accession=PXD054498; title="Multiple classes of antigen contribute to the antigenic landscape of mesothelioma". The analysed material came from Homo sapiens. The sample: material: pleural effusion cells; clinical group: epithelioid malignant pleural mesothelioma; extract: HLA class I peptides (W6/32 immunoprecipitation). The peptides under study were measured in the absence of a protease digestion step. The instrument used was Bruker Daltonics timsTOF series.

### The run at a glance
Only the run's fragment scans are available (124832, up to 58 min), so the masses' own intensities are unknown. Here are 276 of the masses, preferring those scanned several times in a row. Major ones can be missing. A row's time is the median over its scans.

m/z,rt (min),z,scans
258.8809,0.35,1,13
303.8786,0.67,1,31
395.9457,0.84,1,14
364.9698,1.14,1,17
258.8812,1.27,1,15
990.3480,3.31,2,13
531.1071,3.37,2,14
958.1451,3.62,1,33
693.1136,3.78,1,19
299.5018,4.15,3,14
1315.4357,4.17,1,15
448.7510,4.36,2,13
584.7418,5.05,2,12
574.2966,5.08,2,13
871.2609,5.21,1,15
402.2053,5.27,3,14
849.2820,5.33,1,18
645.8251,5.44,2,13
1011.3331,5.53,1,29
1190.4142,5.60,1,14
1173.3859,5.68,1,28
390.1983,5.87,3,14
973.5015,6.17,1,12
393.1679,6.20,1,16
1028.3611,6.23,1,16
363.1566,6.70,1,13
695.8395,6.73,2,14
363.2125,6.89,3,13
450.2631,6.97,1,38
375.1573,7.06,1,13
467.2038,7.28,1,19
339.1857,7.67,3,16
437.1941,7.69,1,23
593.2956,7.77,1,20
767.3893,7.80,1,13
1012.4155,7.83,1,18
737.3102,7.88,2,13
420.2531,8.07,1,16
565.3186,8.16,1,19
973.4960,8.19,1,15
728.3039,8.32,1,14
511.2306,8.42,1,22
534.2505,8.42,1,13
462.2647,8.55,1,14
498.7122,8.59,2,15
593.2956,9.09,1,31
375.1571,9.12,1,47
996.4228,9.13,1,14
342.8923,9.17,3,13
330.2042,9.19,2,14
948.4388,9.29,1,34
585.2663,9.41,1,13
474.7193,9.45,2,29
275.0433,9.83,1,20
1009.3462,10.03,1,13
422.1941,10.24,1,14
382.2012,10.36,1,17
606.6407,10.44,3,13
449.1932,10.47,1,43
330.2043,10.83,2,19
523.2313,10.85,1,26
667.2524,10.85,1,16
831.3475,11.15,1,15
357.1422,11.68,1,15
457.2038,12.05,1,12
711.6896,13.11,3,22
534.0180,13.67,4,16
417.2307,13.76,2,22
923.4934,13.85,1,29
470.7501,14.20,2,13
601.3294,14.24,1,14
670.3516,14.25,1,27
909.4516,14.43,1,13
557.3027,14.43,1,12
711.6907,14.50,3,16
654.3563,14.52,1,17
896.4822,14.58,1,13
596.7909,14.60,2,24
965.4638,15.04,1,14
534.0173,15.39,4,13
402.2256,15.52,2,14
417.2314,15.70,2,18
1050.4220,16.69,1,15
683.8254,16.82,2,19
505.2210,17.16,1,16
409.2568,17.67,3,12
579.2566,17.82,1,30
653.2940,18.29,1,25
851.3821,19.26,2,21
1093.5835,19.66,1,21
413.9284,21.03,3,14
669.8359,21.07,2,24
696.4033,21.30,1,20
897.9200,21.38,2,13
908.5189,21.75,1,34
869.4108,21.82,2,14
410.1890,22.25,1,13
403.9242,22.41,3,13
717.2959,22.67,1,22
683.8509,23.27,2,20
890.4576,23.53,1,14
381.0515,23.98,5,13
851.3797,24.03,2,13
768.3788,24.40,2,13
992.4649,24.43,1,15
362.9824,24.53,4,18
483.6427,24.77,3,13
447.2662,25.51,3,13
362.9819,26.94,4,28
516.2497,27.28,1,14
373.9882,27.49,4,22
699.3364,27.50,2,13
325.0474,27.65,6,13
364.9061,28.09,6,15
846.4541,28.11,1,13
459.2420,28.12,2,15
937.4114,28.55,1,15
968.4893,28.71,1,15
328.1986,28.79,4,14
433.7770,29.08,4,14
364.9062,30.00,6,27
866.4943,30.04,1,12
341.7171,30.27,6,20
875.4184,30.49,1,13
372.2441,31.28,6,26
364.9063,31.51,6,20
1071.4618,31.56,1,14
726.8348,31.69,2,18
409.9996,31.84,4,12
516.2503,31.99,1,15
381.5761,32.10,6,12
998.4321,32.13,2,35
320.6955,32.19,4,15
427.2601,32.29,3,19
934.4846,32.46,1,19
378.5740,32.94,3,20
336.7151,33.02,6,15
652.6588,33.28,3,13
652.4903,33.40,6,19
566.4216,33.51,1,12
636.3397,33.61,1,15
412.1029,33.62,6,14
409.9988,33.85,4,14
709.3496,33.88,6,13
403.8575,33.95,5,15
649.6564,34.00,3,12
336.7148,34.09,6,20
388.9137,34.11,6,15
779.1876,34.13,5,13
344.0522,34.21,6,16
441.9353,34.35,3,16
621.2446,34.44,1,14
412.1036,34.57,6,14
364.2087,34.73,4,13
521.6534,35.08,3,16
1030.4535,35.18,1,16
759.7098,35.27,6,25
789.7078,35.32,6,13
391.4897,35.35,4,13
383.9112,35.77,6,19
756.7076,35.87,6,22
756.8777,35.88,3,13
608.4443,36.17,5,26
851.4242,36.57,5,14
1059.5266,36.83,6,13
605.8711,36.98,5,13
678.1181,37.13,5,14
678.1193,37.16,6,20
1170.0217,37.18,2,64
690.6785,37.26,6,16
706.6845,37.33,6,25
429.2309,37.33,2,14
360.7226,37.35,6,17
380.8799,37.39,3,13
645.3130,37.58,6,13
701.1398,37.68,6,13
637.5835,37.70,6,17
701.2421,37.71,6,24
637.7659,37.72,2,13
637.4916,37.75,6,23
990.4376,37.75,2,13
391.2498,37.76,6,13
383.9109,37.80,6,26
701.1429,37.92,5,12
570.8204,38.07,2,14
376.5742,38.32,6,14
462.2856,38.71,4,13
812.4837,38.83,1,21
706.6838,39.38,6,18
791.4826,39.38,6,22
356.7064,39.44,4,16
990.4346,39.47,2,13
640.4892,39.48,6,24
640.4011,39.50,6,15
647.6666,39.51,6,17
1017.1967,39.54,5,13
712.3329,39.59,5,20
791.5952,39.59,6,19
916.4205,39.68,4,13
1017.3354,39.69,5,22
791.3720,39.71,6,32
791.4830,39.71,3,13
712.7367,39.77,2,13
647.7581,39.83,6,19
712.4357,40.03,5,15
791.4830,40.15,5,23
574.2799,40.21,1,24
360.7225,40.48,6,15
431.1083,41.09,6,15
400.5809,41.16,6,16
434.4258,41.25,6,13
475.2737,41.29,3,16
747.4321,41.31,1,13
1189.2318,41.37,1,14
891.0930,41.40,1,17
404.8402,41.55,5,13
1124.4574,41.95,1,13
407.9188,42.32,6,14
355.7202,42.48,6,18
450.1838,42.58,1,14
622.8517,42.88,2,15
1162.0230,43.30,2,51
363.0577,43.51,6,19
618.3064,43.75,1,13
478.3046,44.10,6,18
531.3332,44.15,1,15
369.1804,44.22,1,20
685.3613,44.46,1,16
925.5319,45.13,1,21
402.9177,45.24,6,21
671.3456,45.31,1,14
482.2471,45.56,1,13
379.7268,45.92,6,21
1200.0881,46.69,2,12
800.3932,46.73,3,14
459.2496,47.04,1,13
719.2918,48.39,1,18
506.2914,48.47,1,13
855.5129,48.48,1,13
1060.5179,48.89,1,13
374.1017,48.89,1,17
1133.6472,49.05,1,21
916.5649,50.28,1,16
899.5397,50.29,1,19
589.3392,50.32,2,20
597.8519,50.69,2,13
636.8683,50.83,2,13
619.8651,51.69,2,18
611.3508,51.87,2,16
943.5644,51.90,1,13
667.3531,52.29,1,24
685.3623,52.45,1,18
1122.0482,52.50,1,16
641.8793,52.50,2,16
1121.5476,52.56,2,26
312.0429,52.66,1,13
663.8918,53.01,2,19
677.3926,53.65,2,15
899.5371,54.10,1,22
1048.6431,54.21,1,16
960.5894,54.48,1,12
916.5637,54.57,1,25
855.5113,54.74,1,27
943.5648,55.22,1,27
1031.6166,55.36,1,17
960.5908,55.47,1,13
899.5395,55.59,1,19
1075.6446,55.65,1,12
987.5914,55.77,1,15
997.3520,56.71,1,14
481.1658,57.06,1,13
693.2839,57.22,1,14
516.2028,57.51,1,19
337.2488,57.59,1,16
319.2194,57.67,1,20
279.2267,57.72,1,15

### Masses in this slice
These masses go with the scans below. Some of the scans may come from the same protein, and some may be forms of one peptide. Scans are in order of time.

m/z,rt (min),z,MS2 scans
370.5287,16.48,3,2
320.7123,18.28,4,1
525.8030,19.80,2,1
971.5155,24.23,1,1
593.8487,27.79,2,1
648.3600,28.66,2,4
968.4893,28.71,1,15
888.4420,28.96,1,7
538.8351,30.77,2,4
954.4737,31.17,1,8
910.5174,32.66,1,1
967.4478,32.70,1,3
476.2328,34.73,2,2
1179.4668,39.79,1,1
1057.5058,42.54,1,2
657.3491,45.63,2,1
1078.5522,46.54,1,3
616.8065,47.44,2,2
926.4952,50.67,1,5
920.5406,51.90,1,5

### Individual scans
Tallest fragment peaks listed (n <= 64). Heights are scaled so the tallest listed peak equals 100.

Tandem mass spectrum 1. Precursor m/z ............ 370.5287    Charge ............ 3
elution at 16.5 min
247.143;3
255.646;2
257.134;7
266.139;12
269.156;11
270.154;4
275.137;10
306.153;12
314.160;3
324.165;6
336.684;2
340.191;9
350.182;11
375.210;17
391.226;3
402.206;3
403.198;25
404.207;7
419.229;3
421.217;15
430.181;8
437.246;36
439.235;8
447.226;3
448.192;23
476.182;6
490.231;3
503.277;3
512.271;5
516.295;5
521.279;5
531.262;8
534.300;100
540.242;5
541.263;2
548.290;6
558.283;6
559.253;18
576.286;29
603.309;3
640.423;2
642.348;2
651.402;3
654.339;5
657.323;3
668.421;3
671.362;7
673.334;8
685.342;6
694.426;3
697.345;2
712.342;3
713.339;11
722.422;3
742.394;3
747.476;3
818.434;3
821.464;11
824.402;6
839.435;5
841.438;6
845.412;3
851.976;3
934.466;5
Identified fragments: 269.156 y2 +HL, 340.191 y3 +A, 437.246 y4 +P, 534.300 y5 +P, 671.362 y6 +H, 818.434 y7 +F, 439.235 b3 +KYF, 576.286 b4 +H, 673.334 b5 +P, 841.438 b7 +PA, 421.217 b7(2+), 419.229 y4-H2O, 275.137 b2-NH3, 558.283 b4-H2O, 559.253 b4-NH3, 824.402 b7-NH3, 548.290 a4, 306.153 internal PAH, 403.198 internal HPPA, 448.192 internal YFH, 404.207 internal HPPA 13C
Ranking:
* KYFHPPAHL [0.99]

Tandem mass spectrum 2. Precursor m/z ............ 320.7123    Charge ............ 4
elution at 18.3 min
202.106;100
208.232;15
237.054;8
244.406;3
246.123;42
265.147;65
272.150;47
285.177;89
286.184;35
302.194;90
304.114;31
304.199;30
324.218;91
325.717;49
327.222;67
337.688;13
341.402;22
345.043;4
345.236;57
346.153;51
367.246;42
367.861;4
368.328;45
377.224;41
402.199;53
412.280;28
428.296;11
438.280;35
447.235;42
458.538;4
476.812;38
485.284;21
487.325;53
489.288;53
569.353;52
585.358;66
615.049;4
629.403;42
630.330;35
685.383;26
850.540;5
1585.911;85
Identified fragments: -
Ranking: unknown

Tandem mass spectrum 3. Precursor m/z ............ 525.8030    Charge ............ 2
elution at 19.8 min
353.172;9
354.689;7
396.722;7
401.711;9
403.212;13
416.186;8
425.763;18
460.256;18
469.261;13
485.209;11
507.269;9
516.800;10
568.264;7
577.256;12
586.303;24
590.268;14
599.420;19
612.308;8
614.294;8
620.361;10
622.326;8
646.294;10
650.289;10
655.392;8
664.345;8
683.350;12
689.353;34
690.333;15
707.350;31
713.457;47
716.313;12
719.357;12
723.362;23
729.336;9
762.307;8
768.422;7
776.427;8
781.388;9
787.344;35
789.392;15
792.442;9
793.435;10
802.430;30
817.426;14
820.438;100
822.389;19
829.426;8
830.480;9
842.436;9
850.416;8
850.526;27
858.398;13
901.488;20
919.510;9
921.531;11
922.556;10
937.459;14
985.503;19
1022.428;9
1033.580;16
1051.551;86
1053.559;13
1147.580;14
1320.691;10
Identified fragments: 599.420 y5, 713.457 y6 +N, 850.526 y7 +H, 425.763 y7(2+), 921.531 y8 +A, 707.350 b6, 820.438 b7 +I, 919.510 b8 +V, 460.256 b8(2+), 590.268 b5-H2O, 689.353 b6-H2O, 690.333 b6-NH3, 802.430 b7-H2O, 401.711 b7-H2O(2+), 901.488 b8-H2O, 792.442 a7, 516.800 parent-H2O(2+), 507.269 internal HNRV
Ranking:
* EAHNRVIVL [0.99]

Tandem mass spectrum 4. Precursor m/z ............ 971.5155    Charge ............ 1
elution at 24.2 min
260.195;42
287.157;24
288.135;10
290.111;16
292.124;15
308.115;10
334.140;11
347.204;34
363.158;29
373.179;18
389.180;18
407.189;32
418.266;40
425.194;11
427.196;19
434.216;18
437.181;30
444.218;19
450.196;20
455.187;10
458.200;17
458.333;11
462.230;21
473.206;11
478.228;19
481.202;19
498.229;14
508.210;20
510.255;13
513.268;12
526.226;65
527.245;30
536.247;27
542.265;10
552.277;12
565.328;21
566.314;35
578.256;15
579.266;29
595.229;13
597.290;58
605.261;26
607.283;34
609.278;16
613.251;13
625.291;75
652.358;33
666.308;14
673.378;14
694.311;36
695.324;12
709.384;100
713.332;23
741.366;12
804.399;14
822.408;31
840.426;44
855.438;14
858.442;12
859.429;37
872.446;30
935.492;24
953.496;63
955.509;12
Identified fragments: 260.195 y2 +KL, 418.266 y4 +AS, 565.328 y5 +F, 652.358 y6 +S, 709.384 y7 +G, 872.446 y8 +Y, 407.189 b4, 625.291 b6 +FA, 840.426 b8 +SK, 855.438 y8-NH3, 389.180 b4-H2O, 536.247 b5-H2O, 607.283 b6-H2O, 694.311 b7-H2O, 822.408 b8-H2O, 597.290 a6, 953.496 parent-H2O, 292.124 internal GSF, 363.158 internal GSFA, 455.187 internal YGSF, 695.324 b7-H2O 13C
Ranking:
* VYGSFASKL [0.99]

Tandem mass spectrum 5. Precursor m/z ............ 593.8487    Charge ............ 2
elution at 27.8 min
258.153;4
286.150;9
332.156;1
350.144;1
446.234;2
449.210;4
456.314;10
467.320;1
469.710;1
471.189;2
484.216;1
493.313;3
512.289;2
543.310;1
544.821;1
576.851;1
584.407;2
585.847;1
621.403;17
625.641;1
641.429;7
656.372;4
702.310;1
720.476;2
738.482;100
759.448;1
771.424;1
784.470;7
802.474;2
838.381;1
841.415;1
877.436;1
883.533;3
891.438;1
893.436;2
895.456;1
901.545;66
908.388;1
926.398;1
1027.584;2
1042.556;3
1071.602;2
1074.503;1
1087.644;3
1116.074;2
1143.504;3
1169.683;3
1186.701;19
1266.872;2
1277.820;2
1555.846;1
Identified fragments: 456.314 y4, 584.407 y5 +K, 641.429 y6 +G, 738.482 y7 +P, 901.545 y8 +Y, 286.150 b2 +VW, 449.210 b3 +Y, 1186.701 parent, 350.144 internal WY, 446.234 internal YPGK, 493.313 internal PGKPL, 621.403 internal PGKPLK
Ranking:
* VWYPGKPLKV [0.99]

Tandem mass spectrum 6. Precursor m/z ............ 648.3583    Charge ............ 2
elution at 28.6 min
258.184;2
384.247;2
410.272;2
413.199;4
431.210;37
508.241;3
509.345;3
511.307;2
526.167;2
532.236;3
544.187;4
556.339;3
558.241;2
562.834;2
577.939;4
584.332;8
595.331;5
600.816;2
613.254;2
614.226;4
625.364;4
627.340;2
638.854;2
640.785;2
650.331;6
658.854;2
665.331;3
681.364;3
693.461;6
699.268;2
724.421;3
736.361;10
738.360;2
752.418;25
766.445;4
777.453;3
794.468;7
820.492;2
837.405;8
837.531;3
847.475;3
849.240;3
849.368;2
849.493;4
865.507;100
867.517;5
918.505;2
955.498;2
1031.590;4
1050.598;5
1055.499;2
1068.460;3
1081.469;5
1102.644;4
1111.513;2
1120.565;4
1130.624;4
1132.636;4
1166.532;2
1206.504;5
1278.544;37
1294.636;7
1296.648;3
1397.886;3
Identified fragments: -
Ranking: none found

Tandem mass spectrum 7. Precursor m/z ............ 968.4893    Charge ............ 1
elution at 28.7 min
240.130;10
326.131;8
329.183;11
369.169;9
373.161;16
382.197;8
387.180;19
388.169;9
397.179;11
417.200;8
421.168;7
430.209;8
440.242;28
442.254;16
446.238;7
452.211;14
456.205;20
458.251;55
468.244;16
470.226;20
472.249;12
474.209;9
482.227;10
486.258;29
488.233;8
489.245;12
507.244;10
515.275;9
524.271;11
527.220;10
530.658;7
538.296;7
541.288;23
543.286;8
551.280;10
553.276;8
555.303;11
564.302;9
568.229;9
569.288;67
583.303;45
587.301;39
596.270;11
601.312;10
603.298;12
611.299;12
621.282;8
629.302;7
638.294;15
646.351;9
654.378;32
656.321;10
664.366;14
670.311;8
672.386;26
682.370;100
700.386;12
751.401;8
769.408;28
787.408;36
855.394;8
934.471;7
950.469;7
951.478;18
Identified fragments: 382.197 y3 +ISY, 855.394 y8, 387.180 b4, 486.258 b5 +V, 587.301 b6 +T, 700.386 b7 +I, 787.408 b8 +S, 564.302 y5-H2O, 369.169 b4-H2O, 468.244 b5-H2O, 569.288 b6-H2O, 682.370 b7-H2O, 769.408 b8-H2O, 672.386 a7, 950.469 parent-H2O, 951.478 parent-NH3
Ranking:
* LSEGVTISY [0.99]

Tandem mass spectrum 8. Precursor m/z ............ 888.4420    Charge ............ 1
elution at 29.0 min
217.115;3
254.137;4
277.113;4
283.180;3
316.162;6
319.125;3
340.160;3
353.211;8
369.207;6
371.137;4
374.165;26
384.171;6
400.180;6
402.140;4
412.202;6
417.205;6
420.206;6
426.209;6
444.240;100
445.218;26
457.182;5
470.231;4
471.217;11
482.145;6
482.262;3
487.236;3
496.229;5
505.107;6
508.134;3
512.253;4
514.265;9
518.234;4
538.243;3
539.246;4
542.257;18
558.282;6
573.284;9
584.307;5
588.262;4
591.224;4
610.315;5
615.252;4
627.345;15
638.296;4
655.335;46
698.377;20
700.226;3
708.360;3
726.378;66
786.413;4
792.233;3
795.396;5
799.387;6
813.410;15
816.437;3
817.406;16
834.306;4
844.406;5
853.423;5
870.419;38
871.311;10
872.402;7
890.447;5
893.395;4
Identified fragments: 444.240 y5, 573.284 y6 +E, 817.406 y8 +PF, 316.162 b3 +APF, 542.257 b5 +EP, 655.335 b6 +L, 726.378 b7 +A, 813.410 b8 +S, 799.387 y8-H2O, 708.360 b7-H2O, 795.396 b8-H2O, 514.265 a5, 627.345 a6, 698.377 a7, 870.419 parent-H2O, 277.113 internal FE, 369.207 internal PLAS, 374.165 internal PFE, 471.217 internal PFEP, 584.307 internal PFEPL
Ranking:
* APFEPLASG [0.99]

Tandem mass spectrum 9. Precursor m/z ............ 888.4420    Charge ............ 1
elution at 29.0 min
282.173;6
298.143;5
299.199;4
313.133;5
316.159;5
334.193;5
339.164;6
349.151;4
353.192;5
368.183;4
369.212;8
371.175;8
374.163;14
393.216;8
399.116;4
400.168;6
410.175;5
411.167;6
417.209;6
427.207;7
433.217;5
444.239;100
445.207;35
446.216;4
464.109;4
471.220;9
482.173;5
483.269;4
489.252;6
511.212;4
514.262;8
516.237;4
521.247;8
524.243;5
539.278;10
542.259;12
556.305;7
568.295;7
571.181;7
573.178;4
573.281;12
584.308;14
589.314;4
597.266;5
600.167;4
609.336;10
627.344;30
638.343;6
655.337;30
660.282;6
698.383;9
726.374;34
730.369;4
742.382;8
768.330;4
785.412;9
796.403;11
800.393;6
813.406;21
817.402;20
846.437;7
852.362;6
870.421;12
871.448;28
Same precursor as scan 8 and at about the same time. Recurring here: scan 8's b3, b5, b6, b7, b8, y5, y6 and y8.
Identified fragments: 444.239 y5, 573.281 y6 +E, 817.402 y8 +PF, 316.159 b3 +APF, 445.207 b4 +E, 542.259 b5 +P, 655.337 b6 +L, 726.374 b7 +A, 813.406 b8 +S, 524.243 b5-H2O, 417.209 a4, 514.262 a5, 627.344 a6, 698.383 a7, 785.412 a8, 870.421 parent-H2O, 282.173 internal PLA, 369.212 internal PLAS, 374.163 internal PFE, 471.220 internal PFEP, 584.308 internal PFEPL, 446.216 b4 13C
Ranking:
* APFEPLASG [0.99]

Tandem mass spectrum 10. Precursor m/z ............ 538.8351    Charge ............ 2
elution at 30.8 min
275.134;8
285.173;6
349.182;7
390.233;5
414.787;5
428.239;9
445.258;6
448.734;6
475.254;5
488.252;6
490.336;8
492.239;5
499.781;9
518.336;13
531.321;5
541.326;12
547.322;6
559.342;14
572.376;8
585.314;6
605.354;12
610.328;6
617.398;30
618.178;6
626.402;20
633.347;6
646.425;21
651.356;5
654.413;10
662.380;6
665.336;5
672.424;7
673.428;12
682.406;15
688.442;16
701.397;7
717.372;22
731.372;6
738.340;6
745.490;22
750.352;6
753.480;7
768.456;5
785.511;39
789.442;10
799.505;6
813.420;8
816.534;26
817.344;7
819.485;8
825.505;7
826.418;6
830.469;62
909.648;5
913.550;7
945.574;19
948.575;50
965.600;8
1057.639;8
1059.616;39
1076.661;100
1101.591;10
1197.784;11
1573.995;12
Identified fragments: 559.342 y5, 672.424 y6 +L, 785.511 y7 +L, 948.575 y8 +Y, 518.336 b4, 646.425 b5 +K, 745.490 b6 +V, 816.534 b7 +A, 945.574 b8 +E, 541.326 y5-H2O, 654.413 y6-H2O, 275.134 b2-NH3, 799.505 b7-NH3, 490.336 a4, 1076.661 parent, 390.233 internal YLL
Ranking:
* KYLLKVAEL [0.99]

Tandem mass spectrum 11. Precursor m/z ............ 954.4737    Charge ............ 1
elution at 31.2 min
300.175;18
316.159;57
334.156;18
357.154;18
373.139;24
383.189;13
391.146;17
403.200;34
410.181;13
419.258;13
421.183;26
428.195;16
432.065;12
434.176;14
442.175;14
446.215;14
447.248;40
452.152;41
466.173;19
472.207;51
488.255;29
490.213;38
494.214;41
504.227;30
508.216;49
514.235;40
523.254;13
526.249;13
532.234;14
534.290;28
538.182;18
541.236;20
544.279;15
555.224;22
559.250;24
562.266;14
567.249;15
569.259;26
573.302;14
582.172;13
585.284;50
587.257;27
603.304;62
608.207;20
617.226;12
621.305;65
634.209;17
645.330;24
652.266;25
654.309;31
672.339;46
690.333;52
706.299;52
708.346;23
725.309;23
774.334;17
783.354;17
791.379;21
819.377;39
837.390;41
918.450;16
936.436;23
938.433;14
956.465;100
Identified fragments: 334.156 y3 +SEV, 421.183 y4 +S, 508.216 y5 +S, 447.248 b4, 534.290 b5 +S, 621.305 b6 +S, 708.346 b7 +S, 837.390 b8 +E, 490.213 y5-H2O, 603.304 b6-H2O, 690.333 b7-H2O, 819.377 b8-H2O, 419.258 a4, 936.436 parent-H2O, 391.146 internal SSSE
Ranking:
* FSVISSSEV [0.98]

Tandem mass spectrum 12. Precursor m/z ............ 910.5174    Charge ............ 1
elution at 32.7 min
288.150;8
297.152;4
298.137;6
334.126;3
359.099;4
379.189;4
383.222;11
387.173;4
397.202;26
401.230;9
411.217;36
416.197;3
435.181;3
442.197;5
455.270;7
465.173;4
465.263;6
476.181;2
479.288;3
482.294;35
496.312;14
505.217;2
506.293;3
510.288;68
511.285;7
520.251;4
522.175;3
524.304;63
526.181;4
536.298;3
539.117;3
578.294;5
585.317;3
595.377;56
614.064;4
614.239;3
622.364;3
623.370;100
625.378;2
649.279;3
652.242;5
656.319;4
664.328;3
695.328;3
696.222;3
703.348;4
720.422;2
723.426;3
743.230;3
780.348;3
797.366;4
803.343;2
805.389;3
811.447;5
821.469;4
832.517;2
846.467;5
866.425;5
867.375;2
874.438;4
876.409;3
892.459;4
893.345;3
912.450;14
Identified fragments: 288.150 y3 +PTA, 401.230 y4 +L, 811.447 y8, 397.202 b4, 510.288 b5 +I, 623.370 b6 +L, 720.422 b7 +P, 821.469 b8 +T, 383.222 y4-H2O, 496.312 y5-H2O, 379.189 b4-H2O, 482.294 a5, 595.377 a6, 298.137 internal PAE, 411.217 internal PAEI, 524.304 internal PAEIL, 511.285 b5 13C
Ranking:
* VPAEILPTA [0.99]

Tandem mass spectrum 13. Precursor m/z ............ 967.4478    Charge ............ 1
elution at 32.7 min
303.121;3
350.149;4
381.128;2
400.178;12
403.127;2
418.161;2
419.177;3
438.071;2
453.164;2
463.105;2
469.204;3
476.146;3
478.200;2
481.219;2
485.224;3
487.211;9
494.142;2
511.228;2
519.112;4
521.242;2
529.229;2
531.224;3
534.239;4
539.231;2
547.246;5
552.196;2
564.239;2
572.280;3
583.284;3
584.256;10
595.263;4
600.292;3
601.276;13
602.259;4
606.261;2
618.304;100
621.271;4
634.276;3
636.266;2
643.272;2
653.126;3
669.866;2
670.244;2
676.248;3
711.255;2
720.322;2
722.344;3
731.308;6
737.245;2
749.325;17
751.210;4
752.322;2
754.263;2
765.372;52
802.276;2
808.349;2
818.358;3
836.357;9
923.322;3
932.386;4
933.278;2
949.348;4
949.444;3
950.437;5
Identified fragments: 521.242 y5, 618.304 y6 +P, 765.372 y7 +F, 350.149 b3 +MAF, 534.239 b5 +PS, 621.271 b6 +S, 749.325 b7 +Q, 836.357 b8 +S, 600.292 y6-H2O, 601.276 y6-NH3, 731.308 b7-H2O, 818.358 b8-H2O, 949.444 parent-H2O, 950.437 parent-NH3, 400.178 internal PSSQ, 487.211 internal PSSQS
Ranking:
* MAFPSSQSL [0.99]

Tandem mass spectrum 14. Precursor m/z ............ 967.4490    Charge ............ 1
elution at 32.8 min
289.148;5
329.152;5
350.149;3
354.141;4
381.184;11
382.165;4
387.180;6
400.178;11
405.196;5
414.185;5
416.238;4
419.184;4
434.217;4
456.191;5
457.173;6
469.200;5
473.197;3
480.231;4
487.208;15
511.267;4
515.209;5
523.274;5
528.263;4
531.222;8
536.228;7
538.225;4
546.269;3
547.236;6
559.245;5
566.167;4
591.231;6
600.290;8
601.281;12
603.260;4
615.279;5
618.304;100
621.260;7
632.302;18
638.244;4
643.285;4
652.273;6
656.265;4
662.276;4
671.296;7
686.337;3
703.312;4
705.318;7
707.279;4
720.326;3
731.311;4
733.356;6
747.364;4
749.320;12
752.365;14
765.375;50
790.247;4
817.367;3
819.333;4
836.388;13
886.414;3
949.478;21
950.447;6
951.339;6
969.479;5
The same precursor as scan 13 and at about the same time. Shared peaks include that scan's b3, b6, b7, y6 and y7.
Identified fragments: 434.217 y4, 618.304 y6 +PS, 765.375 y7 +F, 836.388 y8 +A, 350.149 b3 +MAF, 621.260 b6 +PSS, 749.320 b7 +Q, 600.290 y6-H2O, 601.281 y6-NH3, 747.364 y7-H2O, 603.260 b6-H2O, 731.311 b7-H2O, 819.333 b8-NH3, 400.178 internal PSSQ, 419.184 internal FPSS, 487.208 internal PSSQS
Ranking:
* MAFPSSQSL [0.99]

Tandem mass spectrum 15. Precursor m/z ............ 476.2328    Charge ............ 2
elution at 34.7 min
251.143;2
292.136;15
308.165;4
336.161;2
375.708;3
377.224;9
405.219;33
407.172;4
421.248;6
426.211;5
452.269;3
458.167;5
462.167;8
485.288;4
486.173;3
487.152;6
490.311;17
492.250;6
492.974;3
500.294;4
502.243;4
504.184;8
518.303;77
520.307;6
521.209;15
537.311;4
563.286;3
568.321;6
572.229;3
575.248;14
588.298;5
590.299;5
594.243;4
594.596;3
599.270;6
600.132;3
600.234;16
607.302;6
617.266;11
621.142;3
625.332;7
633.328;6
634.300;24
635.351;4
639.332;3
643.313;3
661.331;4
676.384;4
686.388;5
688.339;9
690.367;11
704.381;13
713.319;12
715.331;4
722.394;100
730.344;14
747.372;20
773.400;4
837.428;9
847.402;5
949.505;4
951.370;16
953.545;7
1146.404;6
Identified fragments: 568.321 y4, 625.332 y5 +G, 722.394 y6 +P, 837.428 y7 +D, 521.209 b5, 634.300 b6 +L, 747.372 b7 +L, 504.184 b5-NH3, 617.266 b6-NH3, 730.344 b7-NH3, 292.136 internal PGH, 308.165 internal GHL, 405.219 internal PGHL, 421.248 internal GHLL, 518.303 internal PGHLL
Ranking:
* NDPGHLLW [0.99]

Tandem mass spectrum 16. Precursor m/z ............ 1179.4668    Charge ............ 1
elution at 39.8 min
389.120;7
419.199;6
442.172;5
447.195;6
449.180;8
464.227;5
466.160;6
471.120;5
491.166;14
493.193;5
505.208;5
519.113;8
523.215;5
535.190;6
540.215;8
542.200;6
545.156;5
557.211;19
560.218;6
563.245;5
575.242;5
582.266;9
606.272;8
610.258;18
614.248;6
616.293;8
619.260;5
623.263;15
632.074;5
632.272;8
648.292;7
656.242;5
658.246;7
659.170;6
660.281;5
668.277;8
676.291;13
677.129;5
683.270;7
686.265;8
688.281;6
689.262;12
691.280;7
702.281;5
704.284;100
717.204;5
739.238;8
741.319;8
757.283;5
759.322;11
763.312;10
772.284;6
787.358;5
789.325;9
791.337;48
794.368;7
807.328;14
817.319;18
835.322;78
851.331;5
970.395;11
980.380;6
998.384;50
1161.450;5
Identified fragments: 791.337 y6, 557.211 b6, 704.284 b7 +F, 835.322 b8 +M, 998.384 b9 +Y, 686.265 b7-H2O, 817.319 b8-H2O, 980.380 b9-H2O, 676.291 a7, 807.328 a8, 970.395 a9, 1161.450 parent-H2O, 442.172 internal FMY, 447.195 internal PAFM, 610.258 internal PAFMY
Ranking:
* GSDEPAFMYY [0.99]

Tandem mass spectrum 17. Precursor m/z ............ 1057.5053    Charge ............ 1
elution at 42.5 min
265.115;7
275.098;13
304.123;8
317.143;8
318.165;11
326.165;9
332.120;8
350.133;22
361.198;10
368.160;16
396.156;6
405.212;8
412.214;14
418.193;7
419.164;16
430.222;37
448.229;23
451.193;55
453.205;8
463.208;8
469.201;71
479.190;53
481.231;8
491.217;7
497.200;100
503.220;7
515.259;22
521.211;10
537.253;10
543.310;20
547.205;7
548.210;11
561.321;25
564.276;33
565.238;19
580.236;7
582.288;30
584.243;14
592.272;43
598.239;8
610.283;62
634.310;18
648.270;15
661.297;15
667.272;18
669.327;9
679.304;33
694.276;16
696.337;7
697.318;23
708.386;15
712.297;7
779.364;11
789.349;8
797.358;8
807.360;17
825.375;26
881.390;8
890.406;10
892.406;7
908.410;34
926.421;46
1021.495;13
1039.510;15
Identified fragments: 561.321 y5, 708.386 y6 +F, 350.133 b3 +EYG, 497.200 b4 +F, 610.283 b5 +I, 697.318 b6 +S, 825.375 b7 +Q, 926.421 b8 +T, 430.222 y4-H2O, 543.310 y5-H2O, 479.190 b4-H2O, 592.272 b5-H2O, 679.304 b6-H2O, 807.360 b7-H2O, 908.410 b8-H2O, 265.115 a2, 469.201 a4, 582.288 a5, 669.327 a6, 1039.510 parent-H2O, 317.143 internal SQT, 368.160 internal YGF, 405.212 internal GFIS
Ranking:
* EYGFISQTL [0.99]

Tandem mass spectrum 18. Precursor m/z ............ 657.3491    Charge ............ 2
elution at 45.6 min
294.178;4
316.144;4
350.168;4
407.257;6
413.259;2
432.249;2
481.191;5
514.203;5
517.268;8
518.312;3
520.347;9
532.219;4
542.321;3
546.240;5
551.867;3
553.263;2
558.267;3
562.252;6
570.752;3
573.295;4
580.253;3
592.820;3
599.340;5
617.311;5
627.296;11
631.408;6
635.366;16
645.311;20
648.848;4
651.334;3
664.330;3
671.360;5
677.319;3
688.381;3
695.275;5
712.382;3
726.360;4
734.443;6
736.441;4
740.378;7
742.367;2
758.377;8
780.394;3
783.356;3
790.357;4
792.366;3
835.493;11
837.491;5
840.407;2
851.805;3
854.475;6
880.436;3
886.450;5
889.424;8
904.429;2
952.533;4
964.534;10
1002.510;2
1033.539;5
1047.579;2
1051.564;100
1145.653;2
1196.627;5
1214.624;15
Identified fragments: 294.178 y2 +KF, 407.257 y3 +I, 520.347 y4 +L, 635.366 y5 +D, 734.443 y6 +V, 835.493 y7 +T, 964.534 y8 +E, 1051.564 y9 +S, 1214.624 y10 +Y, 350.168 b3 +VYS, 580.253 b5 +ET, 1033.539 y9-H2O, 517.268 y9-H2O(2+), 1196.627 y10-H2O, 562.252 b5-H2O, 889.424 b8-H2O, 1002.510 b9-H2O, 648.848 parent-NH3(2+), 316.144 internal TVD, 481.191 internal YSET
Ranking:
* VYSETVDLIKF [0.99]

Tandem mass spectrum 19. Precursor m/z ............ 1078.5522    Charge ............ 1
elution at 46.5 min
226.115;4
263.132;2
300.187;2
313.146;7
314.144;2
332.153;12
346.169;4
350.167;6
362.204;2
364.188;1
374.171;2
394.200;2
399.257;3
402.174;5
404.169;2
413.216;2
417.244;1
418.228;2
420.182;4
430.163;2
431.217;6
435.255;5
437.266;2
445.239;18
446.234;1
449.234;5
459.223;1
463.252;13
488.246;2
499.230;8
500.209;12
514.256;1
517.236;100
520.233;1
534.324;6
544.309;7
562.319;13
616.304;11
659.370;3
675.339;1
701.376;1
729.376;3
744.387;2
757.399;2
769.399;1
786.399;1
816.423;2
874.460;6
Identified fragments: 420.182 y3 +QSW, 517.236 y4 +P, 616.304 y5 +V, 816.423 y7 +SI, 350.167 b3 +VYS, 463.252 b4 +I, 562.319 b5 +V, 659.370 b6 +P, 874.460 b8 +QS, 402.174 y3-H2O, 499.230 y4-H2O, 500.209 y4-NH3, 445.239 b4-H2O, 544.309 b5-H2O, 435.255 a4, 534.324 a5, 226.115 internal PQ, 300.187 internal SIV, 313.146 internal PQS, 346.169 internal YSI-H2O, 364.188 internal YSI, 314.144 internal PQS 13C
Ranking:
* VYSIVPQSW [0.99]

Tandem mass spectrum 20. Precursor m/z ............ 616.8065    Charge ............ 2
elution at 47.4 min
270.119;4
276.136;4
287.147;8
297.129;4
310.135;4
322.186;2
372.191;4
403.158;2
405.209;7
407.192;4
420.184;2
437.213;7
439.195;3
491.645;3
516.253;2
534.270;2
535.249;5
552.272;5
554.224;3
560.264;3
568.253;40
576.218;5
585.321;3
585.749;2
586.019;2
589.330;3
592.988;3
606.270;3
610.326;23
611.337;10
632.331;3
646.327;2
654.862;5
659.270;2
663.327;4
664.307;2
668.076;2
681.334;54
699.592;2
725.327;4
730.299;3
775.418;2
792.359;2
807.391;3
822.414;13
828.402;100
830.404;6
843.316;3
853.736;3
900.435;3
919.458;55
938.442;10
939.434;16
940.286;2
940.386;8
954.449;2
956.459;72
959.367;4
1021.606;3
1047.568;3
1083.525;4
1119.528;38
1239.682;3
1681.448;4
Identified fragments: 322.186 y2 +RF, 437.213 y3 +D, 568.253 y4 +M, 681.334 y5 +I, 828.402 y6 +F, 956.459 y7 +Q, 1119.528 y8 +Y, 560.264 y8(2+), 405.209 b3 +IYQ, 552.272 b4 +F, 534.270 b8(2+), 420.184 y3-NH3, 663.327 y5-H2O, 664.307 y5-NH3, 938.442 y7-H2O, 939.434 y7-NH3, 535.249 b4-NH3, 276.136 internal QF, 439.195 internal YQF, 516.253 internal IMDR
Ranking:
* IYQFIMDRF [0.99]

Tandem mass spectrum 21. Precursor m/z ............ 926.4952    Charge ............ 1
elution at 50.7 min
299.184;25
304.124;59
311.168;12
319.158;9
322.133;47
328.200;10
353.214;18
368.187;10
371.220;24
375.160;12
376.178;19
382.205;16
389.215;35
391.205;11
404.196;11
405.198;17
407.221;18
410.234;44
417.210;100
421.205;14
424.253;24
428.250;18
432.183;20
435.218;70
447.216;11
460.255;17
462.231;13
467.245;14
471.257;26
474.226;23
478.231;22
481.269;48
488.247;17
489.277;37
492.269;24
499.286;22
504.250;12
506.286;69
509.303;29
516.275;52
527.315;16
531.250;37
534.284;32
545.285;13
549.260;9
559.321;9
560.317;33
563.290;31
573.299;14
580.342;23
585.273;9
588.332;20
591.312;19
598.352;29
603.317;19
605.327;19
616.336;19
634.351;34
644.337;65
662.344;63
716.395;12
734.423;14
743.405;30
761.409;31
Identified fragments: 492.269 y5, 322.133 b3 +AYS, 435.218 b4 +I, 534.284 b5 +V, 605.327 b6 +A, 662.344 b7 +G, 761.409 b8 +V, 417.210 b4-H2O, 516.275 b5-H2O, 644.337 b7-H2O, 743.405 b8-H2O, 407.221 a4, 506.286 a5, 634.351 a7, 371.220 internal SIVA
Ranking:
* AYSIVAGVF [0.99]

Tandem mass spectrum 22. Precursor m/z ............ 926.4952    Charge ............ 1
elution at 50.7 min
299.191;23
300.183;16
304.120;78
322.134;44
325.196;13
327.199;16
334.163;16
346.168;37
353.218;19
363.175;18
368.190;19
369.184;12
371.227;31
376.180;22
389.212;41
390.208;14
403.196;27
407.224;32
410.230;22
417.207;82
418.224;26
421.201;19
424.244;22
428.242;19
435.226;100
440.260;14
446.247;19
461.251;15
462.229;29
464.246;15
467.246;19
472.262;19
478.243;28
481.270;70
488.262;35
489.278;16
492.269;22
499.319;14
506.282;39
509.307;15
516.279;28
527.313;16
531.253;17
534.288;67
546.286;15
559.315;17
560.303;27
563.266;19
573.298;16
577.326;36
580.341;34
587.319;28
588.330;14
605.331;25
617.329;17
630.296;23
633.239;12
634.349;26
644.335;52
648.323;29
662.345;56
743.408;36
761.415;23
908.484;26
Same precursor as scan 21 and at about the same time. The peaks in common include that scan's b3, b4, b5, b6, b7, b8 and y5.
Identified fragments: 492.269 y5, 322.134 b3 +AYS, 435.226 b4 +I, 534.288 b5 +V, 605.331 b6 +A, 662.345 b7 +G, 761.415 b8 +V, 417.207 b4-H2O, 516.279 b5-H2O, 587.319 b6-H2O, 644.335 b7-H2O, 743.408 b8-H2O, 407.224 a4, 577.326 a6, 634.349 a7, 908.484 parent-H2O, 327.199 internal VAGV, 371.227 internal SIVA, 588.330 b6-H2O 13C
Ranking:
* AYSIVAGVF [0.99]

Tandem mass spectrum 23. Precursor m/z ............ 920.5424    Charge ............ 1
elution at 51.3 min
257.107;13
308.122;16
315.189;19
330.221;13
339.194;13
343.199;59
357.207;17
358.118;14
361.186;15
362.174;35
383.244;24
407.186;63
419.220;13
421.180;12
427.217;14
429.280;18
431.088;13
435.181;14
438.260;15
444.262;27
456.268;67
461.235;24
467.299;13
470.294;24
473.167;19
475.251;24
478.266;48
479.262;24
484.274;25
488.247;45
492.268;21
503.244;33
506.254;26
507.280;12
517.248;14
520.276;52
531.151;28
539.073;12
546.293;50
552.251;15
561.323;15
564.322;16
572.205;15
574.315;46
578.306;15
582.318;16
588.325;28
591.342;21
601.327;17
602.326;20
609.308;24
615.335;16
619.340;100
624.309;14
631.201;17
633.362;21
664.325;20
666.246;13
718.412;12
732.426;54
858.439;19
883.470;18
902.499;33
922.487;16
Identified fragments: 407.186 b4, 506.254 b5 +V, 619.340 b6 +I, 732.426 b7 +L, 488.247 b5-H2O, 601.327 b6-H2O, 478.266 a5, 591.342 a6, 902.499 parent-H2O, 308.122 internal YSG, 357.207 internal SGVI, 479.262 a5 13C
Ranking:
* VYSGVILGI [0.95]

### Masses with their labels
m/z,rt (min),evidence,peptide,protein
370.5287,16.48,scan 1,KYFHPPAHL,MBNL1 (or a close relative)
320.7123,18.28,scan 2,not assigned,-
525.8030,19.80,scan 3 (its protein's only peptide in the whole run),EAHNRVIVL,KBTBD4 (rests on one peptide)
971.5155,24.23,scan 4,VYGSFASKL,AZIN1
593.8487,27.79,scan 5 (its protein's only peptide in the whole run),VWYPGKPLKV,RARRES1 (rests on one peptide)
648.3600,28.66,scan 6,not assigned,-
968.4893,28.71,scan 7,LSEGVTISY,ITGB1
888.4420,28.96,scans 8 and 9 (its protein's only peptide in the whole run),APFEPLASG,TIMP1 (rests on one peptide)
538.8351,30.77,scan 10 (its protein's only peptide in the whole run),KYLLKVAEL,SNX5 (rests on one peptide)
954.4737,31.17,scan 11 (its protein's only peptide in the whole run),FSVISSSEV,SCCPDH (rests on one peptide)
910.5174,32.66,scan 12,VPAEILPTA,MBNL1
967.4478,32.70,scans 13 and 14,MAFPSSQSL,FOXC1
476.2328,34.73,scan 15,NDPGHLLW,RPP21
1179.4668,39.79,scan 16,GSDEPAFMYY,AZIN1
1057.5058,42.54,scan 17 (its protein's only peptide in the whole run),EYGFISQTL,TMCC3 (rests on one peptide)
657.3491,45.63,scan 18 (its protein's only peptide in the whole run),VYSETVDLIKF,AFF1 (rests on one peptide)
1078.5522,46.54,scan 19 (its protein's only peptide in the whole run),VYSIVPQSW,LARP4 (rests on one peptide)
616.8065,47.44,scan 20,IYQFIMDRF,FOXC1 (or a close relative)
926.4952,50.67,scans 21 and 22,AYSIVAGVF,CYBA
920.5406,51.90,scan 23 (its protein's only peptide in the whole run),VYSGVILGI,INTS8 (rests on one peptide)

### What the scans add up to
- Scans 1 and 12: 2 peptides of Muscleblind-like protein 1 (MBNL1, Q9NR56). These scans cover residues 145-153 and 235-243 of its 388 residues. 1 of the peptides could also come from a close relative.
- Scans 4 and 16: 2 peptides of Antizyme inhibitor 1 (AZIN1, O14977). These scans cover residues 306-315 and 320-328 of its 448 residues.
- Scans 13, 14 and 20: 2 peptides of Forkhead box protein C1 (FOXC1, Q12948). These scans cover residues 104-112 and 531-539 of its 553 residues. 1 of the peptides could also come from a close relative.